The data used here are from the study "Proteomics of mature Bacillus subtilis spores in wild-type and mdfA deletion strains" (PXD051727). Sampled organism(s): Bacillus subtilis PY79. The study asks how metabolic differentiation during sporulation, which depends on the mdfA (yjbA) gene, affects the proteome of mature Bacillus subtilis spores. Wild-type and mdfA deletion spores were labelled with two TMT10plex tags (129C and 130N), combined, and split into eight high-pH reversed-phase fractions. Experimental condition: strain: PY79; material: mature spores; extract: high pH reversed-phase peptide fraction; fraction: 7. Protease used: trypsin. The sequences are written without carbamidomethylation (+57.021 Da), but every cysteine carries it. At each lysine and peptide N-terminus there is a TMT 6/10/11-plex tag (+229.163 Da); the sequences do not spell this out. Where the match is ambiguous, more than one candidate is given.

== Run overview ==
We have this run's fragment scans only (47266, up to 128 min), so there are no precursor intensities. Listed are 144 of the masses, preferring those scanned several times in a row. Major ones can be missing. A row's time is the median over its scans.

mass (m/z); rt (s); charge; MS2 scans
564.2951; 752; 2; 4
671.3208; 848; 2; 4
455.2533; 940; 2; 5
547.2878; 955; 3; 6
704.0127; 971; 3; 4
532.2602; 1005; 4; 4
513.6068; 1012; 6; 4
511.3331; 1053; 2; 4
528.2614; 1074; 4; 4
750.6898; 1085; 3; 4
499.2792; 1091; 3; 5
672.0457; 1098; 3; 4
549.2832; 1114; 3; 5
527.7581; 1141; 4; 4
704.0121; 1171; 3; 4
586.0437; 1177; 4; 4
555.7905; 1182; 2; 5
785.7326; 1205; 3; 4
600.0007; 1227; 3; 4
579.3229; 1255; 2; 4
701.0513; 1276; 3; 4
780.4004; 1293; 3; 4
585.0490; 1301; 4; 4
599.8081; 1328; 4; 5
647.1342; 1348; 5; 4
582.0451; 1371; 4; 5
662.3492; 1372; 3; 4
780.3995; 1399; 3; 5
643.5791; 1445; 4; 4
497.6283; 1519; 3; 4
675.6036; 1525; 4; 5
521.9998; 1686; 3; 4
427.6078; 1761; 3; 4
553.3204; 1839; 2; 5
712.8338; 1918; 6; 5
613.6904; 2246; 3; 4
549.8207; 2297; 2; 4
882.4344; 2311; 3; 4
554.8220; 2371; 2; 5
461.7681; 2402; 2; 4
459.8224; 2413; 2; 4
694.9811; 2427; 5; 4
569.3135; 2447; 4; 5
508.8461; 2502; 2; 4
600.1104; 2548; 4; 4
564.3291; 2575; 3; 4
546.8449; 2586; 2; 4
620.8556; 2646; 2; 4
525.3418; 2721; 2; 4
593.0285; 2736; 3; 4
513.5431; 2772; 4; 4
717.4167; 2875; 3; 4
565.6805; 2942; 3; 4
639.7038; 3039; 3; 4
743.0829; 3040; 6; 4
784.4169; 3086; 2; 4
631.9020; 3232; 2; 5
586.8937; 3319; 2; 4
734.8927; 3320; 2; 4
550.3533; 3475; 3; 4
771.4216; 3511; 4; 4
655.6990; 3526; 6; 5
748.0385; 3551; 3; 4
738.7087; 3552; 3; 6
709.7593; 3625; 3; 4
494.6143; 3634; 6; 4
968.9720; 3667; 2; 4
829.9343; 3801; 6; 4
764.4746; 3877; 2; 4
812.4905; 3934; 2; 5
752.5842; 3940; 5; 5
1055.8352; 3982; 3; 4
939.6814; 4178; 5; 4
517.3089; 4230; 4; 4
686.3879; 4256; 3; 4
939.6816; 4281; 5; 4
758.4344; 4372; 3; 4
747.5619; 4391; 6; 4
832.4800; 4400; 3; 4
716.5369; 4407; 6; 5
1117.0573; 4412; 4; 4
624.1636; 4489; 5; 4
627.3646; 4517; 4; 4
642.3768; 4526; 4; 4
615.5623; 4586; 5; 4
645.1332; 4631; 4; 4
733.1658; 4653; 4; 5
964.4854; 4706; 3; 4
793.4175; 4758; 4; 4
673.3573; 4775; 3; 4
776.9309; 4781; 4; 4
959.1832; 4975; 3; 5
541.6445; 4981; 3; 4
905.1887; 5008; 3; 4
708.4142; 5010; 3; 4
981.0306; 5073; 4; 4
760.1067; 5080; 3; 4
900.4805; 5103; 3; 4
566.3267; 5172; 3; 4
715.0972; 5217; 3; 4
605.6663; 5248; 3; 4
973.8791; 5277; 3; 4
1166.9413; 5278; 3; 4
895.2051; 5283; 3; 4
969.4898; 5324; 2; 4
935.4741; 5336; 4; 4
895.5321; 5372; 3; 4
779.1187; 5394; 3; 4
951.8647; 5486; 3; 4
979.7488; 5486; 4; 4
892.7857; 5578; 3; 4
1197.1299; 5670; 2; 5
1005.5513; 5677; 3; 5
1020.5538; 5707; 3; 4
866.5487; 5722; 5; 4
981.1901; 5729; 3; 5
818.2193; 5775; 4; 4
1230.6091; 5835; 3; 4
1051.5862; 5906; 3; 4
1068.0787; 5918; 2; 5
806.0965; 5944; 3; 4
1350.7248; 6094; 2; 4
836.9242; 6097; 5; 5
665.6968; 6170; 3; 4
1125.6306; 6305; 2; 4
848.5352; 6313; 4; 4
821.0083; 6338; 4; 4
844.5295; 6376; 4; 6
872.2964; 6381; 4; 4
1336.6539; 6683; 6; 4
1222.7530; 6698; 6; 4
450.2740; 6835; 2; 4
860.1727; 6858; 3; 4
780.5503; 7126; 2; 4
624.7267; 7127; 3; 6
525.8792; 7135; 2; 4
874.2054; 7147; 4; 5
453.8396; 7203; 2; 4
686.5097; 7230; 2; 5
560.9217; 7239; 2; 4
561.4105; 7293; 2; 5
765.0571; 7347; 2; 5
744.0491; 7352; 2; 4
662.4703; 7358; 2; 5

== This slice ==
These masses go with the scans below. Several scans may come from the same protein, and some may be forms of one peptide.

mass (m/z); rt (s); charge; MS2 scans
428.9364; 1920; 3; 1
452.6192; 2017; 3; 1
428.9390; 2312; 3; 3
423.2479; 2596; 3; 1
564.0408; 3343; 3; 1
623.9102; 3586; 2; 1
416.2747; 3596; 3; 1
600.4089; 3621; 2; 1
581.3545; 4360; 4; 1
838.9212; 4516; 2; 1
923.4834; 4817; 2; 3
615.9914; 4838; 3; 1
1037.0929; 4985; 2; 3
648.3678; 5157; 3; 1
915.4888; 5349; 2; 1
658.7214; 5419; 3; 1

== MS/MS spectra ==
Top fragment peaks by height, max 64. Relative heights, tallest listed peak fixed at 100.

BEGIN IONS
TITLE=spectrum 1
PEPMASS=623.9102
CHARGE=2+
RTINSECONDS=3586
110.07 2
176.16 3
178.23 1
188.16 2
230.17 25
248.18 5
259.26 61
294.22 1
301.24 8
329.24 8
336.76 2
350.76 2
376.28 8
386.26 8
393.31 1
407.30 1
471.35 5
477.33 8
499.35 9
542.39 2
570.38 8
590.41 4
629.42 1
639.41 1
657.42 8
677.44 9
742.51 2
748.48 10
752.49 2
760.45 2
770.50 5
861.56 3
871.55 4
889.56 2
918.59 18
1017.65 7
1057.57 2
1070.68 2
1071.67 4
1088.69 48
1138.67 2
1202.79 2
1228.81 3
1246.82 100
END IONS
Matched peaks: y1 +K (376.28) | y2 +T (477.33) | y3 +L (590.41) | y4 +S (677.44) | y5 +A (748.48) | y6 +L (861.56) | y7 +G (918.59) | b1 +V (329.24) | b2 +G (386.26) | b3 +L (499.35) | b4 +A (570.38) | b5 +S (657.42) | b6 +L (770.50) | b7 +T (871.55) | b5-H2O (639.41) | b6-H2O (752.49) | a1 (301.24) | a3 (471.35) | a4 (542.39) | a5 (629.42) | a6 (742.51) | parent (1246.82) | intact tag (230.17)
Likeliest peptide: VGLASLTK (confident)
Protein: Putative oxidoreductase YtkK (ytkK, O34308)

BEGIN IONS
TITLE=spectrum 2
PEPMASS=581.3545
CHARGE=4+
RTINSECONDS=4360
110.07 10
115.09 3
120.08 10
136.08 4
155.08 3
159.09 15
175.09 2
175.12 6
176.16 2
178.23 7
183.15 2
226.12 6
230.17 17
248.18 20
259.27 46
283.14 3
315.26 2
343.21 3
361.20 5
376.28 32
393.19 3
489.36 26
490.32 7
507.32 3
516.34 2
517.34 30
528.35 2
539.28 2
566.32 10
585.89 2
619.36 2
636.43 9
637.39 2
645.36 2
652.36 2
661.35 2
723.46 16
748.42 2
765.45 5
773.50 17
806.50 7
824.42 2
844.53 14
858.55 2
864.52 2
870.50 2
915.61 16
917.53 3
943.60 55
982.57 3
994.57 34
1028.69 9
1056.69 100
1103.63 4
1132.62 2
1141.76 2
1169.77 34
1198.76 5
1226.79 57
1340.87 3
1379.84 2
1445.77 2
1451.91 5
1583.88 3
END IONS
Matched peaks: y1 +K (376.28) | y2 +L (489.36) | y3 +F (636.43) | y4 +S (723.46) | y5 +M[Oxidation] (870.50) | b3 +KAD (773.50) | b4 +A (844.53) | b5 +V (943.60) | b6 +L (1056.69) | b7 +I (1169.77) | b8 +G (1226.79) | b10 +PQ (1451.91) | y5-CH4SO (806.50) | a5 (915.61) | a6 (1028.69) | int(GP) (155.08) | int(PQ) (226.12) | int(GPQ) (283.14) | immonium F (120.08) | intact tag (230.17)
Likeliest peptide: KADAVLIGPQM[Oxidation]SFLK selected as M+1 (confident)
Protein: PTS system oligo-beta-mannoside-specific EIIB component (gmuB, O05505)

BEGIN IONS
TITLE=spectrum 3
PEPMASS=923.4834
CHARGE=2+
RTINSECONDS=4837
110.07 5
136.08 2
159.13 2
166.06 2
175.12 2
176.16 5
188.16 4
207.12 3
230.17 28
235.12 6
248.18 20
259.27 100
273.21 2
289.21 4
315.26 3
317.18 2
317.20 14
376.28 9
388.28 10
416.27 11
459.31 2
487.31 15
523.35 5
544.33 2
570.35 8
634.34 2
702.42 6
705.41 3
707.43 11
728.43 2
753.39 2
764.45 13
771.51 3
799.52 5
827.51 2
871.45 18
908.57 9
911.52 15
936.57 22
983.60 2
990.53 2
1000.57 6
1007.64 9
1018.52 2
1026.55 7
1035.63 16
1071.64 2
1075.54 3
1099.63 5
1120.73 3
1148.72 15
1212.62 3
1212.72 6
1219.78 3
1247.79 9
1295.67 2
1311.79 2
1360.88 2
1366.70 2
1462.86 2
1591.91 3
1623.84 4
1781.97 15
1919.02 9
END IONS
Matched peaks: y1 +K (376.28) | y2 +F (523.35) | y4 +PS (707.43) | y5 +G (764.45) | y6 +F (911.52) | y7 +D (1026.55) | y8 +W (1212.62) | b1 +S (317.20) | b2 +V (416.27) | b3 +A (487.31) | b4 +M[Oxidation] (634.34) | y9-CH4SO (1295.67) | y10-CH4SO (1366.70) | b4-CH4SO (570.35) | b6-CH4SO (871.45) | b7-CH4SO (1018.52) | b8-CH4SO (1075.54) | a1 (289.21) | a2 (388.28) | a3 (459.31) | intact tag (230.17)
Likeliest peptide: SVAM[Oxidation]WDFGPSFK (confident)
Protein: Oligopeptide transport system permease protein OppB (oppB, P24138)

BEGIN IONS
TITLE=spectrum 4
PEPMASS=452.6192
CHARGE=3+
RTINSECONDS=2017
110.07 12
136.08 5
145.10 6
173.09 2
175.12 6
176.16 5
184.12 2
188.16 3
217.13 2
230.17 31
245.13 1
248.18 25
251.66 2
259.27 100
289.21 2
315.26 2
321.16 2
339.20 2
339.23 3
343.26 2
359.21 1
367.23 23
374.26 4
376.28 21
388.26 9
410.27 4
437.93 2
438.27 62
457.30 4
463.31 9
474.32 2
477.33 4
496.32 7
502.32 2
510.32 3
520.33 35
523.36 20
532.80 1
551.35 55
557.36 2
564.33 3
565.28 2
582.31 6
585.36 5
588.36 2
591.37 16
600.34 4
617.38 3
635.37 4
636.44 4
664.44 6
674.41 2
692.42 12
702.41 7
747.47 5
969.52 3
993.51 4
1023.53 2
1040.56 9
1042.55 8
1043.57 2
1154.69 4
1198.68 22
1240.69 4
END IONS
Matched peaks: y1 +K (376.28) | y2 +S (463.31) | y3 +G (520.33) | y4 +A (591.37) | y5 +T (692.42) | b1 +H (367.23) | b1++ (184.12) | b2 +A (438.27) | b3 +L (551.35) | b4 +I (664.44) | y3-H2O (502.32) | y3-H2O++ (251.66) | y5-H2O (674.41) | b5-H2O (747.47) | a1 (339.23) | a2 (410.27) | a3 (523.36) | a4 (636.44) | int(TA-CO) (145.10) | int(TA) (173.09) | immonium H (110.07) | intact tag (230.17)
Likeliest peptide: HALITAGSK (confident)
Protein: Putative oxidoreductase YtkK (ytkK, O34308)

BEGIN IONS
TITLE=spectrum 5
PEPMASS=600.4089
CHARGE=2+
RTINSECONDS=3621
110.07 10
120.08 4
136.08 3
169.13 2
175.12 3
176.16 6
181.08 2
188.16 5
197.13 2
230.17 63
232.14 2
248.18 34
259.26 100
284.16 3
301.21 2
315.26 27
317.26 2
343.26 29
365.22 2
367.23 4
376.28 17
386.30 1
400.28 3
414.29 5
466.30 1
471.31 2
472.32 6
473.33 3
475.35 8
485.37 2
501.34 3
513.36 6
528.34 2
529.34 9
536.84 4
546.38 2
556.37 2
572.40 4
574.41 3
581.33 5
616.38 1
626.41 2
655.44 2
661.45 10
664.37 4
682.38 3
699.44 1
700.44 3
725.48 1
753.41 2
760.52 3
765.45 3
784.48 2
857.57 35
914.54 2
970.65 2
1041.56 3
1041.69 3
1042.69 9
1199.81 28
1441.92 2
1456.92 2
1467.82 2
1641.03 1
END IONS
Matched peaks: y1 +K (376.28) | y2 +V (475.35) | y3 +V (574.41) | y4 +S (661.45) | y5 +V (760.52) | y6 +P (857.57) | b1 +I (343.26) | b4 +PVS (626.41) | b5 +V (725.48) | a1 (315.26) | int(PVS) (284.16) | intact tag (230.17)
Likeliest peptide: IPVSVVK (confident)
Protein: Uncharacterized NTE family protein YlbK (ylbK, O34731)

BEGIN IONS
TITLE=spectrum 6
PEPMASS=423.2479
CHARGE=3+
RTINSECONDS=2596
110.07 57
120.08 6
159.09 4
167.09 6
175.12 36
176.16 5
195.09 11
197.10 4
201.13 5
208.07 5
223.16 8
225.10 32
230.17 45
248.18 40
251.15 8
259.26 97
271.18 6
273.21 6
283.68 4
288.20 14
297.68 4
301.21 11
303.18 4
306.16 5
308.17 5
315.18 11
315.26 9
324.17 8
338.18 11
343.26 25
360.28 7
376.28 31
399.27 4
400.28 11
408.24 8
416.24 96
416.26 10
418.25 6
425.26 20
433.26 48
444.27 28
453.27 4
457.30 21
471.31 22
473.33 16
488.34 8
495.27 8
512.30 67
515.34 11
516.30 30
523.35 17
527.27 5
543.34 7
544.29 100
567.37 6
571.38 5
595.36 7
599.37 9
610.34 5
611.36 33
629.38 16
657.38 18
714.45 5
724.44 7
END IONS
Matched peaks: y1 +R (175.12) | y2 +L (288.20) | y3 +H (425.26) | y4 +S (512.30) | y5 +V (611.36) | y6 +L (724.44) | b1 +A (301.21) | b2 +D (416.24) | b3 +Q (544.29) | b4 +L (657.38) | y2-NH3 (271.18) | y3-NH3 (408.24) | y4-NH3 (495.27) | b3-NH3 (527.27) | a1 (273.21) | a3 (516.30) | a4 (629.38) | int(SH-CO) (197.10) | int(HL-CO) (223.16) | int(SH) (225.10) | int(HL) (251.15) | int(VSH-H2O) (306.16) | int(VSH) (324.17) | int(SHL) (338.18) | immonium H (110.07) | intact tag (230.17)
Likeliest peptide: ADQLVSHLR (confident)
Protein: Putative phosphoesterase YjcG (yjcG, O31629)

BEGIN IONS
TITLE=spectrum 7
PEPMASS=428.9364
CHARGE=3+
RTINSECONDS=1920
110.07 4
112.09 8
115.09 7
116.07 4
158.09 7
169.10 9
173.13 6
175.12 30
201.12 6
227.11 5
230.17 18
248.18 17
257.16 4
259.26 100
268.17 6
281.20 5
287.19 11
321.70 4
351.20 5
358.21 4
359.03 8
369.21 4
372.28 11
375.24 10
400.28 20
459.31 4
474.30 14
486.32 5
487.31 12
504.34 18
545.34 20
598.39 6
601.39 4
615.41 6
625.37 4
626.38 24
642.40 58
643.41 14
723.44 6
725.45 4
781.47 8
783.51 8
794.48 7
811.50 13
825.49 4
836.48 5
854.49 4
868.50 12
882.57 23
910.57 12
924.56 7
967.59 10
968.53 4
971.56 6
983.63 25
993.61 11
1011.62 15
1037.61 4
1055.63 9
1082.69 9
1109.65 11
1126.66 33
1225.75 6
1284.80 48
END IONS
Matched peaks: y1 +R (175.12) | y3 +TV (375.24) | y4 +V (474.30) | y5 +A (545.34) | y6 +P (642.40) | y6++ (321.70) | b1 +G (287.19) | b2 +L (400.28) | b3 +S (487.31) | b4 +R (643.41) | b6 +PA (811.50) | b7 +V (910.57) | b8 +T (1011.62) | y1-NH3 (158.09) | y2-NH3 (257.16) | y3-NH3 (358.21) | y6-NH3 (625.37) | y7-NH3 (781.47) | y8-NH3 (868.50) | b4-NH3 (626.38) | b5-NH3 (723.44) | b6-NH3 (794.48) | b8-H2O (993.61) | a2 (372.28) | a3 (459.31) | a4 (615.41) | a6 (783.51) | a7 (882.57) | a8 (983.63) | parent (1284.80) | int(PA) (169.10) | int(LS-CO) (173.13) | int(LS) (201.12) | int(PAV) (268.17) | int(PAVT) (369.21) | immonium R-NH3 (112.09) | intact tag (230.17)
Likeliest peptide: GLSRPAVTVR (confident)
Protein: Oligopeptide transport system permease protein OppB (oppB, P24138)

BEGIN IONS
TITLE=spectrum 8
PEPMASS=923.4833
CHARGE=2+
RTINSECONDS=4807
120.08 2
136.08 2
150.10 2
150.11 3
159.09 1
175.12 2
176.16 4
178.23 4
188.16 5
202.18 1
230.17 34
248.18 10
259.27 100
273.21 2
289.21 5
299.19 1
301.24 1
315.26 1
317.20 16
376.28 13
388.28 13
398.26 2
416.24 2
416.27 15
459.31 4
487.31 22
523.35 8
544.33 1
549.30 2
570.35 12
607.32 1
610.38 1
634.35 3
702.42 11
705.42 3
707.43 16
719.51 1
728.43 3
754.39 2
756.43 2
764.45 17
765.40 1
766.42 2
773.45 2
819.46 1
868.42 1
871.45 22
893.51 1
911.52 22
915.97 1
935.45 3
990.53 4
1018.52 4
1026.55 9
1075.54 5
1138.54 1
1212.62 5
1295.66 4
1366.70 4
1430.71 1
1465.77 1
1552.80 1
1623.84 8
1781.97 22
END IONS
Same precursor as scan 3. Recurring here: scan 3's b4, y1, y2, y4, y5, y6, y7 and y8.
Matched peaks: y1 +K (376.28) | y2 +F (523.35) | y3 +S (610.38) | y4 +P (707.43) | y5 +G (764.45) | y6 +F (911.52) | y7 +D (1026.55) | y8 +W (1212.62) | y10 +AM[Oxidation] (1430.71) | b1 +S (317.20) | b2 +V (416.27) | b3 +A (487.31) | b4 +M[Oxidation] (634.35) | b6 +WD (935.45) | y6-H2O (893.51) | y9-CH4SO (1295.66) | y10-CH4SO (1366.70) | y11-CH4SO (1465.77) | b2-H2O (398.26) | b4-CH4SO (570.35) | b5-CH4SO (756.43) | b6-CH4SO (871.45) | b7-CH4SO (1018.52) | b8-CH4SO (1075.54) | a1 (289.21) | a2 (388.28) | a3 (459.31) | immonium F (120.08) | immonium W (159.09) | intact tag (230.17)
Likeliest peptide: SVAM[Oxidation]WDFGPSFK (confident)
Protein: Oligopeptide transport system permease protein OppB (oppB, P24138)

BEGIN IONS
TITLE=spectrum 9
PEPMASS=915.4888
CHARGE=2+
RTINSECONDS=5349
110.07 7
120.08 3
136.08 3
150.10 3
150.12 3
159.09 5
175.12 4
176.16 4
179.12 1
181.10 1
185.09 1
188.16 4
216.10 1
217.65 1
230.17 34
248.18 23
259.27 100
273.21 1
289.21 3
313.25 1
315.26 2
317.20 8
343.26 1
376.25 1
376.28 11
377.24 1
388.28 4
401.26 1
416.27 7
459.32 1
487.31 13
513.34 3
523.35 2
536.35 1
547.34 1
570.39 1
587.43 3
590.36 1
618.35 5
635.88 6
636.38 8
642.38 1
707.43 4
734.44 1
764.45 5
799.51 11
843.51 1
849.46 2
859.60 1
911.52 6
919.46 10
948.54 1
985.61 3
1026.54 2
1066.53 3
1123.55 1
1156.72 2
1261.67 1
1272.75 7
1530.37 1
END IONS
Relative to scan 8, the neutral mass is about 15.99 Da lighter. The peaks in common include scan 8's b2, b3, y1, y2, y4, y5, y6 and y7. Shifted by that mass: that scan's b4 to 618.35, b6 to 919.46.
Matched peaks: y1 +K (376.28) | y2 +F (523.35) | y4 +PS (707.43) | y5 +G (764.45) | y6 +F (911.52) | y7 +D (1026.54) | b1 +S (317.20) | b2 +V (416.27) | b3 +A (487.31) | b4 +M (618.35) | b6 +WD (919.46) | b7 +F (1066.53) | b8 +G (1123.55) | a1 (289.21) | a2 (388.28) | a3 (459.32) | immonium F (120.08) | immonium W (159.09) | intact tag (230.17)
Likeliest peptide: SVAMWDFGPSFK (confident)
Protein: Oligopeptide transport system permease protein OppB (oppB, P24138)

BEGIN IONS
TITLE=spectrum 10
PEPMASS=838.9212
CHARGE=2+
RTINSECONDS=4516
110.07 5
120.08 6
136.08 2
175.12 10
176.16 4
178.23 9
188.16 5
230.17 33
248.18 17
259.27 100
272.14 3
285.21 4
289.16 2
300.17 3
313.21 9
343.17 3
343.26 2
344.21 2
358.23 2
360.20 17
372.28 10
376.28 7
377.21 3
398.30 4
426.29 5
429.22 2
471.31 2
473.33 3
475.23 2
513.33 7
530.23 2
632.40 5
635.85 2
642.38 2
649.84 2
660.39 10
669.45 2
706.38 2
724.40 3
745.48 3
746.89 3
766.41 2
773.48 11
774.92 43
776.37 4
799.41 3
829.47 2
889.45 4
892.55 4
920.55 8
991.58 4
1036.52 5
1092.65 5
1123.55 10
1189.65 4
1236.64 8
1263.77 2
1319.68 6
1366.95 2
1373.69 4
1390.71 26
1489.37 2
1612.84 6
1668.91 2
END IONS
Matched peaks: y1 +R (175.12) | y2 +N (289.16) | y3 +A (360.20) | y4 +D (475.23) | b1 +M[Oxidation] (377.21) | b4 +ISF (724.40) | y2-NH3 (272.14) | y3-NH3 (343.17) | y7-CH4SO (776.37) | y8-CH4SO (889.45) | y9-CH4SO (1036.52) | y10-CH4SO (1123.55) | y11-CH4SO (1236.64) | b2-CH4SO (426.29) | b3-CH4SO (513.33) | b4-CH4SO (660.39) | b4-H2O (706.38) | b5-CH4SO (773.48) | b6-CH4SO (920.55) | b7-CH4SO (991.58) | immonium F (120.08) | intact tag (230.17)
Likeliest peptide: M[Oxidation]ISFIFAM[Oxidation]DANR (fairly confident)
Protein: Dihydrofolate reductase (dfrA, P11045)

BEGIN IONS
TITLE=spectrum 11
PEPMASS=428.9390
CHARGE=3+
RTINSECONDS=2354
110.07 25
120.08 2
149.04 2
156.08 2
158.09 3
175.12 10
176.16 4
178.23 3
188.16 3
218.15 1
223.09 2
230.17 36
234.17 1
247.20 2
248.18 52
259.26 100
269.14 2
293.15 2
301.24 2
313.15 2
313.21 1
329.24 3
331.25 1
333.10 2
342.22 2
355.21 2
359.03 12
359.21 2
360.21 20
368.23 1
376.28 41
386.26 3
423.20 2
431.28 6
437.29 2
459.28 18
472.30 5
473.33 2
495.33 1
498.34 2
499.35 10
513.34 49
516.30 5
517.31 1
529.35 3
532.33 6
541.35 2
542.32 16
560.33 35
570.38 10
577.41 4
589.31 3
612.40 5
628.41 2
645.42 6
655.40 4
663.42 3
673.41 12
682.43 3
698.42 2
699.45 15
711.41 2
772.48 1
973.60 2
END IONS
Matched peaks: no ion series assigned
Likeliest peptide: none found

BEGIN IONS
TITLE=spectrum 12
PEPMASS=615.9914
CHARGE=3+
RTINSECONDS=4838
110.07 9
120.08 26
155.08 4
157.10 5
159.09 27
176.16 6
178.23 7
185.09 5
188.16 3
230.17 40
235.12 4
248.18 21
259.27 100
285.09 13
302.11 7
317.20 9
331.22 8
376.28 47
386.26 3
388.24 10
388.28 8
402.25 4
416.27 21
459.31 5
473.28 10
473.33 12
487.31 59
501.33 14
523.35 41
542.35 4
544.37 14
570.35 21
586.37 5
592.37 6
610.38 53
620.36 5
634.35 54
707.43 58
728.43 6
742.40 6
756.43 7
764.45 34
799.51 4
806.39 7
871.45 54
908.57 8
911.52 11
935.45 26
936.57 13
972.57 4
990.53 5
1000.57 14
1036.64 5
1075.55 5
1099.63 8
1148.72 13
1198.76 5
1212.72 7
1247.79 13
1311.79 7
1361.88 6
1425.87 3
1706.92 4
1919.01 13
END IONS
Same neutral mass as scan 3, in a different charge state and at about the same time. The peaks in common include that scan's b2, b3, b4, y1, y2, y4, y5 and y6.
Matched peaks: y1 +K (376.28) | y2 +F (523.35) | y3 +S (610.38) | y4 +P (707.43) | y5 +G (764.45) | y6 +F (911.52) | b1 +S (317.20) | b2 +V (416.27) | b3 +A (487.31) | b4 +M[Oxidation] (634.35) | b6 +WD (935.45) | y3-H2O (592.37) | b4-CH4SO (570.35) | b5-CH4SO (756.43) | b6-CH4SO (871.45) | b8-CH4SO (1075.55) | a2 (388.28) | a3 (459.31) | int(GP) (155.08) | int(PS-CO) (157.10) | int(PS) (185.09) | int(WD) (302.11) | immonium F (120.08) | immonium W (159.09) | intact tag (230.17)
Likeliest peptide: SVAM[Oxidation]WDFGPSFK (confident)
Protein: Oligopeptide transport system permease protein OppB (oppB, P24138)

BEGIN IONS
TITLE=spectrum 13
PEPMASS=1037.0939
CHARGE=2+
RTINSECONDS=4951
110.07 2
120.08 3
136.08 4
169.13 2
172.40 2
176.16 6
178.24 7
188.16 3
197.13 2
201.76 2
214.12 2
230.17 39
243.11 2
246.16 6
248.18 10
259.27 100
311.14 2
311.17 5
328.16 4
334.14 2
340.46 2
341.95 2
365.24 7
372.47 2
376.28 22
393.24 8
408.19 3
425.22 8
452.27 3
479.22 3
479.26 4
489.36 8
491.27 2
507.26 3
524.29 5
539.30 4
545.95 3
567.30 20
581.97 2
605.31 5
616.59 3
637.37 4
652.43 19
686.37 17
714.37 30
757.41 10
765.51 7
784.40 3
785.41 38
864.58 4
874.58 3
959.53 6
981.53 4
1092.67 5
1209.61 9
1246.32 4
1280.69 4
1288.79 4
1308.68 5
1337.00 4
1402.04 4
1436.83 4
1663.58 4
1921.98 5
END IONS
Matched peaks: y1 +K (376.28) | y2 +I (489.36) | y3 +Y (652.43) | y4 +I (765.51) | y5 +V (864.58) | y7 +NN (1092.67) | y9 +PV (1288.79) | b1 +Y (393.24) | b3 +SS (567.30) | b4 +F (714.37) | b5 +A (785.41) | b7 +PV (981.53) | b9 +NN (1209.61) | b10 +V (1308.68) | a1 (365.24) | a2 (452.27) | a3 (539.30) | a4 (686.37) | a5 (757.41) | a10 (1280.69) | int(PVN) (311.17) | int(VNN) (328.16) | int(PVNN) (425.22) | int(PVNNV) (524.29) | int(PVNNVI) (637.37) | immonium F (120.08) | immonium Y (136.08) | intact tag (230.17)
Likeliest peptide: YSSFAPVNNVIYIK (confident)
Protein: Putative phosphoesterase YjcG (yjcG, O31629)

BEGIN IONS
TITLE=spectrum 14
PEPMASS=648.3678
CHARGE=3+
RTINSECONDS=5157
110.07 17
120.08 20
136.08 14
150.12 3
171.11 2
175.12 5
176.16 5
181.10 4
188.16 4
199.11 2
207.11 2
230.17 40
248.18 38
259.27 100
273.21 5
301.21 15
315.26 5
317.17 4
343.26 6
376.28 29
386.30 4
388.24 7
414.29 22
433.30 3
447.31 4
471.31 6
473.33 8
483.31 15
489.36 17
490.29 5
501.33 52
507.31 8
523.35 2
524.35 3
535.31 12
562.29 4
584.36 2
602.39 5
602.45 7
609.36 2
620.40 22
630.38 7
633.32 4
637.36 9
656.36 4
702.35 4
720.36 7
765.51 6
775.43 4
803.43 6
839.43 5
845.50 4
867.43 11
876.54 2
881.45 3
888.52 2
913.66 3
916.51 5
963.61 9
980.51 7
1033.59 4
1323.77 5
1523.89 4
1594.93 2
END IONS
Matched peaks: y1 +K (376.28) | y2 +I (489.36) | y3 +I (602.45) | y4 +Y (765.51) | y6 +PT (963.61) | b1 +A (301.21) | b4 +GM[Oxidation]G (562.29) | b5 +A (633.32) | b6 +S (720.36) | b7 +F (867.43) | b8 +L (980.51) | b6-CH4SO (656.36) | b6-H2O (702.35) | b7-CH4SO (803.43) | b8-CH4SO (916.51) | a1 (273.21) | a7 (839.43) | immonium F (120.08) | immonium Y (136.08) | intact tag (230.17)
Likeliest peptide: AGM[Oxidation]GASFLPTYIIK (fairly confident)
Protein: Uncharacterized HTH-type transcriptional regulator YxjO (yxjO, P55181)

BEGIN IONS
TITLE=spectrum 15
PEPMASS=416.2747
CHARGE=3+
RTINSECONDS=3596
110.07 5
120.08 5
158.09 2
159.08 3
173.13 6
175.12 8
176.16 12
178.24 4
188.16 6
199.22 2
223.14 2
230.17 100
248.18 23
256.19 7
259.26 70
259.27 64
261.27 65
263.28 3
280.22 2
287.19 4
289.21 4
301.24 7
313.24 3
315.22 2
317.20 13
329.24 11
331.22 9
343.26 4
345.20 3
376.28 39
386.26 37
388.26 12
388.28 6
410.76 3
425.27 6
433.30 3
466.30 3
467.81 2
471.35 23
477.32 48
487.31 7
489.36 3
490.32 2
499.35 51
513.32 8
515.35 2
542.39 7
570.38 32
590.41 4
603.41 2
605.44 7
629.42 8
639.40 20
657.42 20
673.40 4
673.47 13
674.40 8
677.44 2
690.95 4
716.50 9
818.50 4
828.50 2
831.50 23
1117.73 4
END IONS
The same neutral mass as scan 1, in a different charge state and at about the same time. The peaks in common include scan 1's b2, b3, b4, b5, y1, y2, y3 and y4.
Matched peaks: y1 +K (376.28) | y2 +T (477.32) | y3 +L (590.41) | y4 +S (677.44) | b1 +V (329.24) | b2 +G (386.26) | b3 +L (499.35) | b4 +A (570.38) | b5 +S (657.42) | y3-NH3++ (287.19) | b5-H2O (639.40) | a1 (301.24) | a3 (471.35) | a4 (542.39) | a5 (629.42) | intact tag (230.17)
Likeliest peptide: VGLASLTK (confident)
Protein: Putative oxidoreductase YtkK (ytkK, O34308)

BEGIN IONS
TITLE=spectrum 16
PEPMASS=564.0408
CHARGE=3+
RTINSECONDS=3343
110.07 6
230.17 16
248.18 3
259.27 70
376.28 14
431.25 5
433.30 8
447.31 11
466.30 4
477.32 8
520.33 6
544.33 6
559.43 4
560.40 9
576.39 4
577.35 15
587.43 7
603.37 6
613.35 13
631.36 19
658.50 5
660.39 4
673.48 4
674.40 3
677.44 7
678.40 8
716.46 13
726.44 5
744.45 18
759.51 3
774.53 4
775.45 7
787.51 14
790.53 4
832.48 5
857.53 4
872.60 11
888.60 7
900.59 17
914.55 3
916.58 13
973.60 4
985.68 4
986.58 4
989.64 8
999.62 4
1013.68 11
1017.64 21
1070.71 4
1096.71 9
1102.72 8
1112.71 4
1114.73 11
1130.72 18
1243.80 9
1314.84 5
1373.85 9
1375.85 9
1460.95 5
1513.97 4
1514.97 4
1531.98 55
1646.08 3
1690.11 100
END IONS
Matched peaks: y1 +K (376.28) | y2 +A (447.31) | y3 +L (560.40) | y4 +L (673.48) | y5 +T (774.53) | b1 +K (587.43) | b4 +VTE (916.58) | b5 +T (1017.64) | b6 +L (1130.72) | b7 +L (1243.80) | b8 +A (1314.84) | b5-H2O (999.62) | b6-H2O (1112.71) | a1 (559.43) | a2 (658.50) | a4 (888.60) | a5 (989.64) | a6 (1102.72) | parent (1690.11) | intact tag (230.17)
Likeliest peptide: KVTETLLAK (fairly confident)
Protein: Putative oxidoreductase YtkK (ytkK, O34308)
Apparently also in the isolation window: SNISLIGPTGSGK, charge 3, m/z 563.67; its peaks: b2 (431.25) | y2 (433.30) | y3 (520.33) | b3 (544.33) | y4 (577.35) | b4 (631.36) | y5 (678.40) | b5 (744.45) | y6 (775.45) | y7 (832.48) | b6 (857.53) | b7 (914.55)

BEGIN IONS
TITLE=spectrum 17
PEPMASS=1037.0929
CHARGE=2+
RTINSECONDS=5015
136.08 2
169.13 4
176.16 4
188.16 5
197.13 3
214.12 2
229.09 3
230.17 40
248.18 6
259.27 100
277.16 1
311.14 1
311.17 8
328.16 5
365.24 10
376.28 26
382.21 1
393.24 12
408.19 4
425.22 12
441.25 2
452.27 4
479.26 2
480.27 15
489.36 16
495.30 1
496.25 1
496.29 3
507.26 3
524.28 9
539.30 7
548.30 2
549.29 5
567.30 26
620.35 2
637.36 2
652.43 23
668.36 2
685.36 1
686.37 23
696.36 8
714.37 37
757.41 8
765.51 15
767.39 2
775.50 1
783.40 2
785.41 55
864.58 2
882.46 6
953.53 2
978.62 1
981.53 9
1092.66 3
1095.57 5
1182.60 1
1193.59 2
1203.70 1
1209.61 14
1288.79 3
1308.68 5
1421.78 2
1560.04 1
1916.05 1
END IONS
The same precursor as scan 13. The peaks in common include that scan's b10, y1, y2, y3, y4, y5, y7 and y9.
Matched peaks: y1 +K (376.28) | y2 +I (489.36) | y3 +Y (652.43) | y4 +I (765.51) | y5 +V (864.58) | y6 +N (978.62) | y7 +N (1092.66) | y9 +PV (1288.79) | b1 +Y (393.24) | b2 +S (480.27) | b3 +S (567.30) | b4 +F (714.37) | b5 +A (785.41) | b6 +P (882.46) | b7 +V (981.53) | b8 +N (1095.57) | b9 +N (1209.61) | b10 +V (1308.68) | b3-H2O (549.29) | b4-H2O (696.36) | b5-H2O (767.39) | a1 (365.24) | a2 (452.27) | a3 (539.30) | a4 (686.37) | a5 (757.41) | a7 (953.53) | int(PV-CO) (169.13) | int(PV) (197.13) | int(VN) (214.12) | int(NN) (229.09) | int(IY) (277.16) | int(PVN) (311.17) | int(VNN) (328.16) | int(APVN) (382.21) | int(PVNN) (425.22) | int(NNVI) (441.25) | int(PVNNV) (524.28) | immonium Y (136.08) | intact tag (230.17)
Likeliest peptide: YSSFAPVNNVIYIK (confident)
Protein: Putative phosphoesterase YjcG (yjcG, O31629)

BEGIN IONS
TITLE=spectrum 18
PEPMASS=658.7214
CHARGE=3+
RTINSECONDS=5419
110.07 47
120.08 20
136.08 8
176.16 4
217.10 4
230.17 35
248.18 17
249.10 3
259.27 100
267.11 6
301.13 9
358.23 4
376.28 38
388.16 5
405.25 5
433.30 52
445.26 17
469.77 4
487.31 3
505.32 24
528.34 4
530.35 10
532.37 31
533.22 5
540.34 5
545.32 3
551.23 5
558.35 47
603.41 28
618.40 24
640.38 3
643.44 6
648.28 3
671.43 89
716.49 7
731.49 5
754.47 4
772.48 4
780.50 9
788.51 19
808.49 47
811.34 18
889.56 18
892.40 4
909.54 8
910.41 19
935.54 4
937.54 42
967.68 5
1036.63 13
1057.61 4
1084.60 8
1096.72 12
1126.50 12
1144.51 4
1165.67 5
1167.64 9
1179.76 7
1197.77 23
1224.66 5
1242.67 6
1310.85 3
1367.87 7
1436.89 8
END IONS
Matched peaks: y1 +K (376.28) | y2 +E (505.32) | y3 +L (618.40) | y4 +L (731.49) | y5 +G (788.51) | y6 +T (889.56) | y7 +F (1036.63) | y8 +E (1165.67) | b1 +Q (358.23) | b2 +S (445.26) | b3 +I (558.35) | b4 +I (671.43) | b5 +H (808.49) | b6 +E (937.54) | b7 +F (1084.60) | b9 +TG (1242.67) | y2-H2O (487.31) | b3-H2O (540.34) | b8-H2O (1167.64) | b9-H2O (1224.66) | a3 (530.35) | a4 (643.44) | a5 (780.50) | a6 (909.54) | int(HE-H2O) (249.10) | int(HE) (267.11) | immonium H (110.07) | immonium F (120.08) | intact tag (230.17)
Likeliest peptide: QSIIHEFTGLLEK selected as M+1 (confident)
Protein: Coproheme decarboxylase (chdC, P39645)

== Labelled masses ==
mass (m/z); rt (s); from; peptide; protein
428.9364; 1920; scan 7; GLSRPAVTVR; oppB
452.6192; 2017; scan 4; HALITAGSK; ytkK
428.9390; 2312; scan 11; not assigned; -
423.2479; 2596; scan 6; ADQLVSHLR; yjcG
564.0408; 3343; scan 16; KVTETLLAK; ytkK
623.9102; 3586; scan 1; VGLASLTK; ytkK
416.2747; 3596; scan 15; VGLASLTK; ytkK
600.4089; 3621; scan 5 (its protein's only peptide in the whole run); IPVSVVK; ylbK (rests on one peptide)
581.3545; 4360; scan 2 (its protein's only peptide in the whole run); KADAVLIGPQM[Oxidation]SFLK selected as M+1; gmuB (rests on one peptide)
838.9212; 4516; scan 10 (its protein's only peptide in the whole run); M[Oxidation]ISFIFAM[Oxidation]DANR; dfrA (rests on one peptide)
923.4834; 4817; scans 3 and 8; SVAM[Oxidation]WDFGPSFK; oppB
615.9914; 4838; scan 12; SVAM[Oxidation]WDFGPSFK; oppB
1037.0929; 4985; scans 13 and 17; YSSFAPVNNVIYIK; yjcG
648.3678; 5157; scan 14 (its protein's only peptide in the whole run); AGM[Oxidation]GASFLPTYIIK; yxjO (rests on one peptide)
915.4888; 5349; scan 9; SVAMWDFGPSFK; oppB
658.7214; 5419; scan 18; QSIIHEFTGLLEK selected as M+1; chdC

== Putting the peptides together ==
- Scans 1, 4, 15 and 16: 3 peptides of Putative oxidoreductase YtkK (ytkK, O34308). These scans cover residues 3-11, 16-24 and 160-167 of its 255 residues.
- Scans 3, 7, 8, 9 and 12: 2 peptides of Oligopeptide transport system permease protein OppB (oppB, P24138). These scans cover residues 69-80 and 211-220 of its 311 residues.
- Scans 6, 13 and 17: 2 peptides of Putative phosphoesterase YjcG (yjcG, O31629). These scans cover residues 48-56 and 72-85 of its 171 residues.